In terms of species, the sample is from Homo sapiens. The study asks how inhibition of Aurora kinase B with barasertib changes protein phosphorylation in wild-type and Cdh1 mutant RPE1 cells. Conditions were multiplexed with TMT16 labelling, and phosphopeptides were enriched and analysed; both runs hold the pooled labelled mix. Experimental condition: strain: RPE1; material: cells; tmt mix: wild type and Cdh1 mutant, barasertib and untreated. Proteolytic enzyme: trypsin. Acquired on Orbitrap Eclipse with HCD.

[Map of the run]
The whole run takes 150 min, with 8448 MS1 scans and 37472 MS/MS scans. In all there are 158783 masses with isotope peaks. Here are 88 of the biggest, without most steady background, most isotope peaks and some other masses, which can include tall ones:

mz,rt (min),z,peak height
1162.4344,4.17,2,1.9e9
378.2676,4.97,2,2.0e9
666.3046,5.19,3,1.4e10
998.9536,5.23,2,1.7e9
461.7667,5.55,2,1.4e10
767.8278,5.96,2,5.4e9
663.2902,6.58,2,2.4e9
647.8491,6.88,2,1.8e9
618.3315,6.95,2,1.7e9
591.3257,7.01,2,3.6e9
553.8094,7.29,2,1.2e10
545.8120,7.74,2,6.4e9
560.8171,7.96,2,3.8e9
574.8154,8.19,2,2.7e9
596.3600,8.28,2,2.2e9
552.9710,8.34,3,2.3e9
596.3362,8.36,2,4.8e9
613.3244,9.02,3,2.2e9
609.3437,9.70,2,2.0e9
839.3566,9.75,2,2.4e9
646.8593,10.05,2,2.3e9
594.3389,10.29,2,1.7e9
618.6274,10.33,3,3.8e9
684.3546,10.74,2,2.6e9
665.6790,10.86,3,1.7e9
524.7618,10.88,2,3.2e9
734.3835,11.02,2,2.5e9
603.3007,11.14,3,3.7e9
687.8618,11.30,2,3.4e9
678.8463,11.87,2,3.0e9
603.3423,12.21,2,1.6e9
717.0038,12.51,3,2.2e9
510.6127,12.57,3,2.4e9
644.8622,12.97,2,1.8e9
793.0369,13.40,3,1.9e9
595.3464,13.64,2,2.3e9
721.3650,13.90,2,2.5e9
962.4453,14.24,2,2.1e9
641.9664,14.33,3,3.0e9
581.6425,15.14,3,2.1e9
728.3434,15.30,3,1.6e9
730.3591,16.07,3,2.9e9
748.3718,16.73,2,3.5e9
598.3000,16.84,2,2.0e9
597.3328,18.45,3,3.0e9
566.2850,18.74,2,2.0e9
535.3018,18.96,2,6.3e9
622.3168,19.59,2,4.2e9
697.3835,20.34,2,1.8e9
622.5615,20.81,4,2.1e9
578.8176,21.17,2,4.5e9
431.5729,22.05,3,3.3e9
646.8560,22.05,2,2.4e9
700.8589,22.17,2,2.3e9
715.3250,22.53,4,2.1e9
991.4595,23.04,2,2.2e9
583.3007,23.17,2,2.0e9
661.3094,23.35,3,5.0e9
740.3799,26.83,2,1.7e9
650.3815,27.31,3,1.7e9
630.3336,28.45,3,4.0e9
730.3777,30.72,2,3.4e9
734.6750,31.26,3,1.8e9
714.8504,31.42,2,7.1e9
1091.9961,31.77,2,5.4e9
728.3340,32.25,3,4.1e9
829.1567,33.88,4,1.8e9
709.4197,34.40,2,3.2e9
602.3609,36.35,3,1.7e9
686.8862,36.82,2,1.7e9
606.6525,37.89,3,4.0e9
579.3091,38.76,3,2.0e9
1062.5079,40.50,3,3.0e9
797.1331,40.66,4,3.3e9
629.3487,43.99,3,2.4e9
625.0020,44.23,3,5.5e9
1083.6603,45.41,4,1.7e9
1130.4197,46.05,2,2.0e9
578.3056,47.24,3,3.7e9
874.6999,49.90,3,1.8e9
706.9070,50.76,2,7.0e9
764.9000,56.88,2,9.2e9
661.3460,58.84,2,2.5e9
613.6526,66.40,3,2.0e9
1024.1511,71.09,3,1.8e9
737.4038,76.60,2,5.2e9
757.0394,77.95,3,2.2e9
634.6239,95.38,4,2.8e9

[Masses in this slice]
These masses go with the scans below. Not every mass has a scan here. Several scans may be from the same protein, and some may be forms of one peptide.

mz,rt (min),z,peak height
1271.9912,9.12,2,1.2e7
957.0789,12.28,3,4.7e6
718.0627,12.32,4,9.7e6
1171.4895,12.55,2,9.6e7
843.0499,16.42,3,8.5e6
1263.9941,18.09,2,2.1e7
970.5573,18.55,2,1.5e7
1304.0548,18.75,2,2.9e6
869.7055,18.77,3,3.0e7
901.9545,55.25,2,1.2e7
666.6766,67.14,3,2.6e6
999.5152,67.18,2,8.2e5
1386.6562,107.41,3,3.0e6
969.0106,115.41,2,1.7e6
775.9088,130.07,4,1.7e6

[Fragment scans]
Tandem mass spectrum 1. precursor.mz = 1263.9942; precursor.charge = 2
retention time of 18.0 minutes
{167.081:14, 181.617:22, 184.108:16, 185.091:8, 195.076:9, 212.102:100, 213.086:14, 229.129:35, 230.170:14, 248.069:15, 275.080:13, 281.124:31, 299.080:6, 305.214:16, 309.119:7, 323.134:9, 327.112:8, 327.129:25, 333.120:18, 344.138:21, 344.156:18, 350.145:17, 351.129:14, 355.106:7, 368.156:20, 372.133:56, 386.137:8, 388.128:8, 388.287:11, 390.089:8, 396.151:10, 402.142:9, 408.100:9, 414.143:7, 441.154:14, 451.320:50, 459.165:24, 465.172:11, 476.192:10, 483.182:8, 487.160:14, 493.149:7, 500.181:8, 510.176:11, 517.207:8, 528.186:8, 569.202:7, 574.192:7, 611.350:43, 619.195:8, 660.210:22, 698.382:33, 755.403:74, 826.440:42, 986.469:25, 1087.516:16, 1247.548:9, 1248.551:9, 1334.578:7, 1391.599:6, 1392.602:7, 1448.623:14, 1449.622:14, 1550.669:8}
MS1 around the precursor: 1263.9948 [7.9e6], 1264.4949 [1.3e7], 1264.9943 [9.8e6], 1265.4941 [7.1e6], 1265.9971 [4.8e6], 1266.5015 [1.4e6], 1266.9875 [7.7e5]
Call: [Acetyl]-MDPNC[Carbamidomethyl]SC[Carbamidomethyl]ATGGSC[Carbamidomethyl]TC[Carbamidomethyl]AGSC[Carbamidomethyl]K[TMTpro]
Confidence: near certain
Protein: Metallothionein-1E (MT1E, P04732)
What each peak is: y4 (755.403), internal-PNC[Carbamidomethyl] (372.133), y1 (451.320), y2 (611.350), y5 (826.440), y3 (698.382), y6 (986.469), internal-DPN (327.129), internal-PNC[Carbamidomethyl]S (459.165), b5 (660.210), internal-C[Carbamidomethyl]AT (333.120), cleaved tag (305.214), y7 (1087.516), y11 13C (1449.622), y11 (1448.623), internal-DPNC[Carbamidomethyl] (487.160), internal-C[Carbamidomethyl]SC[Carbamidomethyl] (408.100), y8 13C (1248.551), y8 (1247.548), b4 (500.181), internal-PNC[Carbamidomethyl]SC[Carbamidomethyl] (619.195), b3 (386.137), internal-C[Carbamidomethyl]SC[Carbamidomethyl]-H2O (390.089), y9 (1334.578), y10 13C (1392.602), internal-C[Carbamidomethyl]TC[Carbamidomethyl]A (493.149), y10 (1391.599)

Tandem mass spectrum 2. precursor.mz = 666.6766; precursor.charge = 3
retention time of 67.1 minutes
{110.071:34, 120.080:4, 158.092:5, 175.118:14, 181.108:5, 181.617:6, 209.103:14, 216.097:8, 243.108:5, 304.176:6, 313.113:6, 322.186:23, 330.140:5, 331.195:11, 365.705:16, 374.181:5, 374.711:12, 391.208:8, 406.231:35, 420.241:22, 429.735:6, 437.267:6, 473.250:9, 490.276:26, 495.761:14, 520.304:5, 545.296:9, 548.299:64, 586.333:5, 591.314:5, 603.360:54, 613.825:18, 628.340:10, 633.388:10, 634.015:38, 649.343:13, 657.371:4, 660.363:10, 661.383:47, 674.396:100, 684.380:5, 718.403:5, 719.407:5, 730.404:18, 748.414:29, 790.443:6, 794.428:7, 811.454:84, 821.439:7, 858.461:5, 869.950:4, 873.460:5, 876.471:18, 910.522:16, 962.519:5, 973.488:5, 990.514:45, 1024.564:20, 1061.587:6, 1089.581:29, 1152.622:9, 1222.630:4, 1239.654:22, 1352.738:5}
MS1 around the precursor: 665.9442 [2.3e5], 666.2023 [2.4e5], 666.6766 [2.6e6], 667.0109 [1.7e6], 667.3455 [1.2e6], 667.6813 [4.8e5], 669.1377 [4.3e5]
Call: [TMTpro]-DQLSQNVHALVS[Phospho]FR
Confidence: near certain
Protein: SH2 domain-containing protein 5 (SH2D5, Q6ZV89)
What each peak is: y6-H3PO4 (674.396), y7-H3PO4 (811.454), b2 (548.299), y5-H3PO4 (603.360), b3 (661.383), b6 (990.514), parent-H3PO4 3+ (634.015), y7-H3PO4 2+ (406.231), Imm-H (110.071), b4 (748.414), b7 (1089.581), y4-H3PO4 (490.276), y2 (322.186), b1 (420.241), y11-H3PO4 (1239.654), y9-H3PO4 (1024.564), b5 (876.471), b4-H2O (730.404), b8 2+ (613.825), y8-H3PO4 (910.522), y1 (175.118), internal-HA (209.103), b9 2+ (649.343), a3 (633.388), y10-H3PO4 (1152.622), internal-SQ (216.097), y3-H3PO4 (391.208), a7 (1061.587), y2-H2O (304.176), y1-NH3 (158.092), internal-QN (243.108), a6 (962.519), b5-H2O (858.461), b6-NH3 (973.488), internal-HA-CO (181.108), internal-SQN (330.140), a2 (520.304), y12-H3PO4 (1352.738), Imm-F (120.080)

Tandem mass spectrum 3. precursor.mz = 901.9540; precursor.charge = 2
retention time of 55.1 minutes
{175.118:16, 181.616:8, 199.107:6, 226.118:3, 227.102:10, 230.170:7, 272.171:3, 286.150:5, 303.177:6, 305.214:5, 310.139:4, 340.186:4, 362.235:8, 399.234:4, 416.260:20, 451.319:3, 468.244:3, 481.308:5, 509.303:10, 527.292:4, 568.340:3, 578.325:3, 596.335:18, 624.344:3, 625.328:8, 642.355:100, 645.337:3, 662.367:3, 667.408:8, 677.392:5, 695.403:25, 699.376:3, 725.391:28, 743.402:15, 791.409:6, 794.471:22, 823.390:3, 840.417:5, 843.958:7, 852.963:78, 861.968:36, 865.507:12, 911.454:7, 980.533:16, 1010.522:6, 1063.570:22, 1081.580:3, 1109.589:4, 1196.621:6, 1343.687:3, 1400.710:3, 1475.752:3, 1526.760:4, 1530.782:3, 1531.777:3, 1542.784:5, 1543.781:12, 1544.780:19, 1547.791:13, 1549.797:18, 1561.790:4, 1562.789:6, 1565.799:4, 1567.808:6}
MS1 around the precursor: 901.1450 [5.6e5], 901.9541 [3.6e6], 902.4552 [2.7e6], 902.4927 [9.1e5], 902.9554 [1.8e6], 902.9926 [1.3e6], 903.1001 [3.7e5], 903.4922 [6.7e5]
Call: [TMTpro]-GFSVVADT[Phospho]PELQR
Confidence: near certain
Protein: LIM and SH3 domain protein 1 (LASP1, Q14847)
What each peak is: y5 (642.355), parent-H3PO4 2+ (852.963), y6-H3PO4 (725.391), b4 (695.403), b5 (794.471), b8-H3PO4 (1063.570), y3 (416.260), b3 (596.335), b7 (980.533), y1 (175.118), b6 (865.507), internal-PE (227.102), b2 (509.303), y5-NH3 (625.328), a4 (667.408), b1 (362.235), y8-H3PO4 (911.454), y2 (303.177), y9-H3PO4 (1010.522), internal-PE-CO (199.107), y11-H3PO4 (1196.621), cleaved tag (305.214), a2 (481.308), b4-H2O (677.392), y7-H3PO4 (840.417), y2-NH3 (286.150), y3-NH3 (399.234), internal-PEL (340.186), y4-H2O (527.292), y10-H3PO4 (1109.589), y12-H3PO4 (1343.687), y5-H2O (624.344), a3 (568.340), internal-PELQ (468.244), b3-H2O (578.325)

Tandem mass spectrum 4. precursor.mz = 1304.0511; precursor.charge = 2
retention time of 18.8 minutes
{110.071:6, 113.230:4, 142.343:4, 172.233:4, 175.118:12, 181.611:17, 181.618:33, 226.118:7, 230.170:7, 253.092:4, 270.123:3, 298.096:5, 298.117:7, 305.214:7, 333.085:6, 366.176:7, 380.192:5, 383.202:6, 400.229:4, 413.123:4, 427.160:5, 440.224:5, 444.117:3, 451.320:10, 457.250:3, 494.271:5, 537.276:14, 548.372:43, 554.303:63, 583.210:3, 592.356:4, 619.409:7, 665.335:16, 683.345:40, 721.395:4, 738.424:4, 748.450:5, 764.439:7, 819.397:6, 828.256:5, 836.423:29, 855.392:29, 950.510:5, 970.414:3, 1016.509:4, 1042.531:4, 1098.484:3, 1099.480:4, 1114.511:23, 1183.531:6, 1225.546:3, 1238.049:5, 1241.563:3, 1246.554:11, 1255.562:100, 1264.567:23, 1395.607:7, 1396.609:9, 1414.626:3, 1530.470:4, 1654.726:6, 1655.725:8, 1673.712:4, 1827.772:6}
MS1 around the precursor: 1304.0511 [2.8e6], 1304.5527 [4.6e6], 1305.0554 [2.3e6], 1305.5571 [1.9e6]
Call: [TMTpro]-MREDYDS[Phospho]VEQDGDEPGPQR
Confidence: near certain
Protein: RNA-binding protein 8A (RBM8A, Q9Y5S9)
What each peak is: y5 (554.303), y6 (683.345), y8 (855.392), b4 (836.423), b6 (1114.511), y6-H2O (665.335), y5-NH3 (537.276), y1 (175.118), y13-H3PO4 13C (1396.609), b11-H3PO4 13C (1655.725), y13-H3PO4 (1395.607), cleaved tag (305.214), internal-PQ (226.118), b4-NH3 (819.397), b11-H3PO4 (1654.726), y3-NH3 (383.202), b7-H3PO4 (1183.531), internal-PGPQ (380.192), y4-NH3 (440.224), b3 (721.395), y15-H3PO4 (1673.712), y10 13C (1099.480), b2 (592.356), y3 (400.229), y10 (1098.484), y4 (457.250), y9 (970.414)

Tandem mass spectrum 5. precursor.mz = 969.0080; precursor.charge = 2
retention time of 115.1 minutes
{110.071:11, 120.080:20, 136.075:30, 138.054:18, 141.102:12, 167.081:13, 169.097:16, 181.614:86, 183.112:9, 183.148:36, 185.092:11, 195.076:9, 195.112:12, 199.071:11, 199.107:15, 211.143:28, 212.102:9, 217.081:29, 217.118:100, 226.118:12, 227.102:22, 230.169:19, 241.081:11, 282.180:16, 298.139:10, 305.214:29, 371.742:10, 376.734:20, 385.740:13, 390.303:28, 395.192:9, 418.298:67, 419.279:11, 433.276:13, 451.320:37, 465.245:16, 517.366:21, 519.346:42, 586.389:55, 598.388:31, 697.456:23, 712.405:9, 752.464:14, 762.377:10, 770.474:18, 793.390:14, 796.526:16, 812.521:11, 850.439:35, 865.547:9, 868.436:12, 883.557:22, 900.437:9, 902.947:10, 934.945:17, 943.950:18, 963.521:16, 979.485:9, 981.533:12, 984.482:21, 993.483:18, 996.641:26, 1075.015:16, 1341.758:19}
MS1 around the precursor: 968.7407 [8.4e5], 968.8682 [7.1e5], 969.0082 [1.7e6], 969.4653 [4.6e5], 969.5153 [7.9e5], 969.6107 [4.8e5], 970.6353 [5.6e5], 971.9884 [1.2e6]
Call: [TMTpro]-ILFVS[Phospho]ES[Phospho]VFK[TMTpro]
Confidence: toss-up
Protein: Basic helix-loop-helix ARNT-like protein 1 (BMAL1, O00327), if the peptide is right
What each peak is: b1 (418.298), y1 (451.320), y2 (598.388), cleaved tag (305.214), a1 (390.303), y3 (697.456), Imm-F (120.080)

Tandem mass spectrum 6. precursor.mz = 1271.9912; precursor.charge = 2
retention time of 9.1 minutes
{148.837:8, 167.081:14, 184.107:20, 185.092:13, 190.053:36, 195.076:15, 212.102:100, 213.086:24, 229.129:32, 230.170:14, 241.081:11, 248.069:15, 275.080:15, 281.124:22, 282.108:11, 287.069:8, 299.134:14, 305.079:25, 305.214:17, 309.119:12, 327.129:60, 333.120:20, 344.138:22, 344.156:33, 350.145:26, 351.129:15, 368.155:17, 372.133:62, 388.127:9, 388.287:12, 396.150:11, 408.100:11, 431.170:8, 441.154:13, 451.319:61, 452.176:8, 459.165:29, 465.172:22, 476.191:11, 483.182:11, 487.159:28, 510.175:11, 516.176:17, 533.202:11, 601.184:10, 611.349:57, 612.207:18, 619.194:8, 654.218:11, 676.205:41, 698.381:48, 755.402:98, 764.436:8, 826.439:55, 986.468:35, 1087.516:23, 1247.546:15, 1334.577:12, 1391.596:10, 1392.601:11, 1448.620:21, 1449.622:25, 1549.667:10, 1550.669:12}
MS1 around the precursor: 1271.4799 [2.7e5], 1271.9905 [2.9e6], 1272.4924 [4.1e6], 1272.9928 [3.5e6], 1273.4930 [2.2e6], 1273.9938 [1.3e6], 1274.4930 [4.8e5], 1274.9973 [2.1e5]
Compared with scan 1, the neutral mass is about 15.99 Da heavier. The peaks in common include that scan's y4, y5, y6, y7, y8, y9, y10 and y11. Moved by the same mass: scan 1's b4 to 516.176, b5 to 676.205.
Call: [Acetyl]-M[Oxidation]DPNC[Carbamidomethyl]SC[Carbamidomethyl]ATGGSC[Carbamidomethyl]TC[Carbamidomethyl]AGSC[Carbamidomethyl]K[TMTpro]
Confidence: near certain
Protein: Metallothionein-1E (MT1E, P04732)
What each peak is: y4 (755.402), internal-PNC[Carbamidomethyl] (372.133), y1 (451.319), internal-DPN (327.129), y2 (611.349), y5 (826.439), y3 (698.381), b5 (676.205), b1 (190.053), y6 (986.468), internal-PNC[Carbamidomethyl]S (459.165), internal-DPNC[Carbamidomethyl] (487.159), b2 (305.079), y11 13C (1449.622), y7 (1087.516), y11 (1448.620), internal-C[Carbamidomethyl]AT (333.120), b5-CH4SO (612.207), b4 (516.176), cleaved tag (305.214), y8 (1247.546), y12 13C (1550.669), y9 (1334.577), b2-CH4SO (241.081), internal-C[Carbamidomethyl]SC[Carbamidomethyl] (408.100), y10 13C (1392.601), y10 (1391.596), y12 (1549.667), b2-H2O (287.069), internal-PNC[Carbamidomethyl]SC[Carbamidomethyl] (619.194), b4-CH4SO (452.176)

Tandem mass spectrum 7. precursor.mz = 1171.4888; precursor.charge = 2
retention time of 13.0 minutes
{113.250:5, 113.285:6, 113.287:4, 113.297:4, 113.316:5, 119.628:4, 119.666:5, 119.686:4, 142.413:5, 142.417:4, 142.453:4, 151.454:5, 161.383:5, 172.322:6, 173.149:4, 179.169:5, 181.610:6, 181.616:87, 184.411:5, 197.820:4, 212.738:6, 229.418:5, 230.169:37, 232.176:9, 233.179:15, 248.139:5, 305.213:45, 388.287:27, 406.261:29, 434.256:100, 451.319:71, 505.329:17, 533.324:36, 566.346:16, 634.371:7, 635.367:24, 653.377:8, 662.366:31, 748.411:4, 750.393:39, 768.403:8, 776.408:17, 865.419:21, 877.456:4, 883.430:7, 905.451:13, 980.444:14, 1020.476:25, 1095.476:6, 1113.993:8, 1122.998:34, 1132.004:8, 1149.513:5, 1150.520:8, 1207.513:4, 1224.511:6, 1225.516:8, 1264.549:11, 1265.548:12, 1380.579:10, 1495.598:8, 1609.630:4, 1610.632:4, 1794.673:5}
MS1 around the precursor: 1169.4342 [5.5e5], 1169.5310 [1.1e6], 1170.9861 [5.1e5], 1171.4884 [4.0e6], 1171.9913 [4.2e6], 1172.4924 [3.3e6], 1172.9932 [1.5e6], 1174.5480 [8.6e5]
Call: [TMTpro]-EVENEDEDDDDS[Phospho]DK[TMTpro]
Confidence: near certain
Protein: BRCA2 and CDKN1A-interacting protein (BCCIP, Q9P287)
What each peak is: b1 (434.256), y1 (451.319), cleaved tag (305.213), y4-H3PO4 (750.393), b2 (533.324), b3 (662.366), a1 (406.261), b6 (1020.476), y3-H3PO4 (635.367), y5-H3PO4 (865.419), b4 (776.408), a2 (505.329), y2 (566.346), y6-H3PO4 (980.444), b5 (905.451), b8 13C (1265.548), b8 (1264.549), y8-H3PO4 13C (1225.516), a3 (634.371), y7-H3PO4 (1095.476), y8-H3PO4 (1224.511), b7 (1149.513), b11 13C (1610.632), a4 (748.411), a5 (877.456), b11 (1609.630)

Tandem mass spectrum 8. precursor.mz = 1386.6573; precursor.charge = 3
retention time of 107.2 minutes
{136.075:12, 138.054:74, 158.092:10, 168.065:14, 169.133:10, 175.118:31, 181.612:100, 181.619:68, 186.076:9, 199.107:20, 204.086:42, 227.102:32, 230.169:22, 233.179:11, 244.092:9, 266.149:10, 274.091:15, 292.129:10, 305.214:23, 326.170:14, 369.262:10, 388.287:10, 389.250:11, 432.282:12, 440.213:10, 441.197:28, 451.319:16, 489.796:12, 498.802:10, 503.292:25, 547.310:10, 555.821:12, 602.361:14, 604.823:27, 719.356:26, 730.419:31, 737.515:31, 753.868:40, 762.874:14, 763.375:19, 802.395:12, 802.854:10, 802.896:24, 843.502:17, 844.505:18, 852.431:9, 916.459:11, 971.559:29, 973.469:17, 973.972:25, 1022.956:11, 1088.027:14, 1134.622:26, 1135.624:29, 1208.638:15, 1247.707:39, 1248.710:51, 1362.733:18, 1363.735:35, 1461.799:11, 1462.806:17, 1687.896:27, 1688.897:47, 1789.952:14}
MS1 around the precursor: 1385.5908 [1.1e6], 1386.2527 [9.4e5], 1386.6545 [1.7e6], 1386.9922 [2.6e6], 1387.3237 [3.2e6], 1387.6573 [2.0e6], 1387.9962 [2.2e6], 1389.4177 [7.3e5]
Call: [TMTpro]-K[TMTpro]GS[Phospho]DDDGGDS[Phospho]PVQDIDTPEVDLYQLQVNTLR
Confidence: likely
Alternative assignments: [TMTpro]-K[TMTpro]GS[Phospho]DDDGGDSPVQDIDT[Phospho]PEVDLYQLQVNTLR - long shot
Localization is not certain.
Protein: Histone deacetylase complex subunit SAP30 (SAP30, O75446)
What each peak is, taking the likeliest candidate: y10 13C (1248.710), y14 13C (1688.897), y10 (1247.707), y6 (730.419), b1 (737.515), y1 (175.118), y9 13C (1135.624), y8 (971.559), internal-PEVD (441.197), y14 (1687.896), b6-H3PO4 2+ (604.823), b9-H3PO4 2+ (719.356), y9 (1134.622), y4 (503.292), cleaved tag (305.214), y7 13C (844.505), y11 (1362.733), y7 (843.502), y12 13C (1462.806), b6-H3PO4 (1208.638), internal-PEV (326.170), y5 (602.361), b4-H3PO4 2+ (489.796), b3-H3PO4 2+ (432.282), Imm-Y (136.075), y3 (389.250), y12 (1461.799), y1-NH3 (158.092), b1 2+ (369.262), b5-H3PO4 2+ (547.310), b10-H3PO4 2+ (802.854), internal-PVQD (440.213)

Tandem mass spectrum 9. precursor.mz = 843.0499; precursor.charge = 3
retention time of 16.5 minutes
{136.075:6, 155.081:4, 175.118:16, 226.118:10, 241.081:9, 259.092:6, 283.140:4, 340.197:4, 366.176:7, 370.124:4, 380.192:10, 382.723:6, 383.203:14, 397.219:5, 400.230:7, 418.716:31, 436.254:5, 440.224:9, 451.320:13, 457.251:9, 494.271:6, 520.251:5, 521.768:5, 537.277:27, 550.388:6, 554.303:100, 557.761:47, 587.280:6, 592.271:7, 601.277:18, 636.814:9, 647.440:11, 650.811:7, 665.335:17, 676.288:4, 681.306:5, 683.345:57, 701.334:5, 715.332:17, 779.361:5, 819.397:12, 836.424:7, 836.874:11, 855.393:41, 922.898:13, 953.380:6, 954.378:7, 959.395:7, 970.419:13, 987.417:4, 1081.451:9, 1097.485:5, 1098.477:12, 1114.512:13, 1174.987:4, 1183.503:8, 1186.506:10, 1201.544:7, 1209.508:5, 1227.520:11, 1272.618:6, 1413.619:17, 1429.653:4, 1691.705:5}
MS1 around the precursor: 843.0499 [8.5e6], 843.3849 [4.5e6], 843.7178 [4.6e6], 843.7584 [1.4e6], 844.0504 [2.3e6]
Against scan 4, this peptide measures about 79.96 Da lighter. The peaks in common include scan 4's y1, y3, y4, y5, y6, y8, y9 and y10.
Call: [TMTpro]-MREDYDSVEQDGDEPGPQR
Confidence: near certain
Protein: RNA-binding protein 8A (RBM8A, Q9Y5S9)
What each peak is: y5 (554.303), y6 (683.345), b6 2+ (557.761), y8 (855.393), b4 2+ (418.716), y5-NH3 (537.277), b7 2+ (601.277), y6-H2O (665.335), y13 (1413.619), b9 2+ (715.332), y1 (175.118), y3-NH3 (383.203), b6 (1114.512), y9 (970.419), b13 2+ (922.898), b4-NH3 (819.397), y10 (1098.477), y11 (1227.520), b11 2+ (836.874), internal-PGPQ (380.192), internal-PQ (226.118), y4 (457.251), y10-NH3 (1081.451), y4-NH3 (440.224), b4 (836.424), b7 (1201.544), b8 2+ (650.811), y17-H2O 2+ (959.395), y3 (400.230), b7-H2O 2+ (592.271), Imm-Y (136.075), b6-NH3 (1097.485), b1 (436.254), y15 (1691.705), y11-H2O (1209.508), b10 2+ (779.361), b9 (1429.653), b14 2+ (987.417), internal-PG (155.081), internal-GPQ (283.140)

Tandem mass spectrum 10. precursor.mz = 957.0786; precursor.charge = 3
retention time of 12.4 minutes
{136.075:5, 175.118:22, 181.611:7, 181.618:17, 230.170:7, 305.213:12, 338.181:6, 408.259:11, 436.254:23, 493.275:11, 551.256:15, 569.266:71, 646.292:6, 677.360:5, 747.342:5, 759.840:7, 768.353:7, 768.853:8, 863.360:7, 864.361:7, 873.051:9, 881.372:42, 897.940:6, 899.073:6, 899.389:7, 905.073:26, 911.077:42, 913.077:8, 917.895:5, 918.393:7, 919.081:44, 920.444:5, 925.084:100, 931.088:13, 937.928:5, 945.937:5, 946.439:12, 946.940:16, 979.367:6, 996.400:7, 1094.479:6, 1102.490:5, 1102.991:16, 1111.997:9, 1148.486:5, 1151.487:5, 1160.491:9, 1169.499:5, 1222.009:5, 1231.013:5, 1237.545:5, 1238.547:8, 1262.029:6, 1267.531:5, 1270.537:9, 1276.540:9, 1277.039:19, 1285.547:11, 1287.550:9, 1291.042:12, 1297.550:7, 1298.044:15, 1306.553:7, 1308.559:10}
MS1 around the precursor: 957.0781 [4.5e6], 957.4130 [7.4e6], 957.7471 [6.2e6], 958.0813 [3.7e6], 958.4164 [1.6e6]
Call: [TMTpro]-MGPSGGEGMEPERRDS[Phospho]QDGSSYR
Confidence: very likely
Alternative assignments: [TMTpro]-MGPSGGEGMEPERRDSQDGSS[Phospho]YR - long shot; [TMTpro]-MGPSGGEGMEPERRDSQDGS[Phospho]SYR - long shot
Localization is not certain.
Protein: LIM and SH3 domain protein 1 (LASP1, Q14847)
What each peak is, taking the likeliest candidate: y5 (569.266), b1 (436.254), y1 (175.118), y5-H2O (551.256), cleaved tag (305.213), b2 (493.275), a1 (408.259), y9-H3PO4 (996.400), y2 (338.181), Imm-Y (136.075), b7 (920.444), b15 2+ (945.937), b10 (1237.545), b4 (677.360)

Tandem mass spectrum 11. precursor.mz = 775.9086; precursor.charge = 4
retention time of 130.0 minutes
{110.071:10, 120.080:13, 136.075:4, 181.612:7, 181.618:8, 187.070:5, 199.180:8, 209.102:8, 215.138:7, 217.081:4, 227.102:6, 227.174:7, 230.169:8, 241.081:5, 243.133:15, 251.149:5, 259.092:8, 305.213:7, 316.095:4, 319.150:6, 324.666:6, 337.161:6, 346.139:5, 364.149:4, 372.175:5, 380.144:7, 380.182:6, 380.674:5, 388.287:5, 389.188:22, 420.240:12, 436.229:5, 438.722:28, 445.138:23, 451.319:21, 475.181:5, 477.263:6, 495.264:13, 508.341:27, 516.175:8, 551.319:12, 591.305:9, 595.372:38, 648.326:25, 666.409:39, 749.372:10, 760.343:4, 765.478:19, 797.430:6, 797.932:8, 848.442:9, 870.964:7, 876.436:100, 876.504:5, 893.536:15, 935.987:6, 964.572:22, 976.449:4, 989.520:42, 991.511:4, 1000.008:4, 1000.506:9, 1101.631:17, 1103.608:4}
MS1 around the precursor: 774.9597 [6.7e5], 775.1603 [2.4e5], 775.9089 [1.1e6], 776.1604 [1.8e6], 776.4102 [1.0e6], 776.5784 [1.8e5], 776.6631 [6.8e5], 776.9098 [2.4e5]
Call: [TMTpro]-DGNGEVLLEEFSEYIHAQVASGK[TMTpro]
Confidence: near certain
Protein: Peptidyl-prolyl cis-trans isomerase FKBP9 (FKBP9, O95302) (or a close relative)
What each peak is: b6 (876.436), b7 (989.520), y4 (666.409), y3 (595.372), y2 (508.341), b4 (648.326), y7 (964.572), y1 (451.319), y5 (765.478), y8 (1101.631), internal-LE (243.133), y6 (893.536), Imm-F (120.080), b1 (420.240), y8 2+ (551.319), Imm-H (110.071), b3 (591.305), a6 (848.442), y15 2+ 13C (1000.506), internal-HA (209.102), internal-EE (259.092), y12 2+ 13C (797.932), internal-LL-CO (199.180), y13 2+ (870.964), internal-LE-CO (215.138), internal-LL (227.174), internal-SEY (380.144), cleaved tag (305.213), b2 (477.263), y12 2+ (797.430), internal-HAQ (337.161), y6-NH3 (876.504), internal-LEE (372.175), internal-HAQV (436.229), internal-EE-H2O (241.081), internal-EFS-H2O (346.139), internal-GE (187.070), internal-IH (251.149), internal-SE (217.081), Imm-Y (136.075), b5-NH3 (760.343), internal-EFS (364.149), y15 2+ (1000.008)

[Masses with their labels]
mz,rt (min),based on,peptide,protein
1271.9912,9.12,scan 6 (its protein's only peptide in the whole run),[Acetyl]-M[Oxidation]DPNC[Carbamidomethyl]SC[Carbamidomethyl]ATGGSC[Carbamidomethyl]TC[Carbamidomethyl]AGSC[Carbamidomethyl]K[TMTpro],MT1E (rests on one peptide)
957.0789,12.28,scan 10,[TMTpro]-MGPSGGEGMEPERRDS[Phospho]QDGSSYR (site uncertain),LASP1
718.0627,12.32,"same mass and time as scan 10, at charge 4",[TMTpro]-MGPSGGEGMEPERRDS[Phospho]QDGSSYR (site uncertain),LASP1
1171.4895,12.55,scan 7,[TMTpro]-EVENEDEDDDDS[Phospho]DK[TMTpro],BCCIP
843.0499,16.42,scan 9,[TMTpro]-MREDYDSVEQDGDEPGPQR,RBM8A
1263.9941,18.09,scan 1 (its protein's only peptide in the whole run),[Acetyl]-MDPNC[Carbamidomethyl]SC[Carbamidomethyl]ATGGSC[Carbamidomethyl]TC[Carbamidomethyl]AGSC[Carbamidomethyl]K[TMTpro],MT1E (rests on one peptide)
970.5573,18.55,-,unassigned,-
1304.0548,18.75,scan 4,[TMTpro]-MREDYDS[Phospho]VEQDGDEPGPQR,RBM8A
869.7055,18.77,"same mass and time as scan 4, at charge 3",[TMTpro]-MREDYDS[Phospho]VEQDGDEPGPQR,RBM8A
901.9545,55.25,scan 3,[TMTpro]-GFSVVADT[Phospho]PELQR,LASP1
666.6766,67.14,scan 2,[TMTpro]-DQLSQNVHALVS[Phospho]FR,SH2D5
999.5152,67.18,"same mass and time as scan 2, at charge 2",[TMTpro]-DQLSQNVHALVS[Phospho]FR,SH2D5
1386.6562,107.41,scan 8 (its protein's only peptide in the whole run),[TMTpro]-K[TMTpro]GS[Phospho]DDDGGDS[Phospho]PVQDIDTPEVDLYQLQVNTLR (site uncertain),SAP30 (rests on one peptide)
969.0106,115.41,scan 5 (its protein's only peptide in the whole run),[TMTpro]-ILFVS[Phospho]ES[Phospho]VFK[TMTpro] (uncertain),"BMAL1, if the peptide is right (rests on one peptide)"
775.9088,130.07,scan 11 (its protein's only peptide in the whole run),[TMTpro]-DGNGEVLLEEFSEYIHAQVASGK[TMTpro],FKBP9 (or a close relative) (rests on one peptide)

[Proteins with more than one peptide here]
- Scans 3 and 10: 2 peptides of LIM and SH3 domain protein 1 (LASP1, Q14847). These scans cover residues 97-109 and 131-153 of its 261 residues.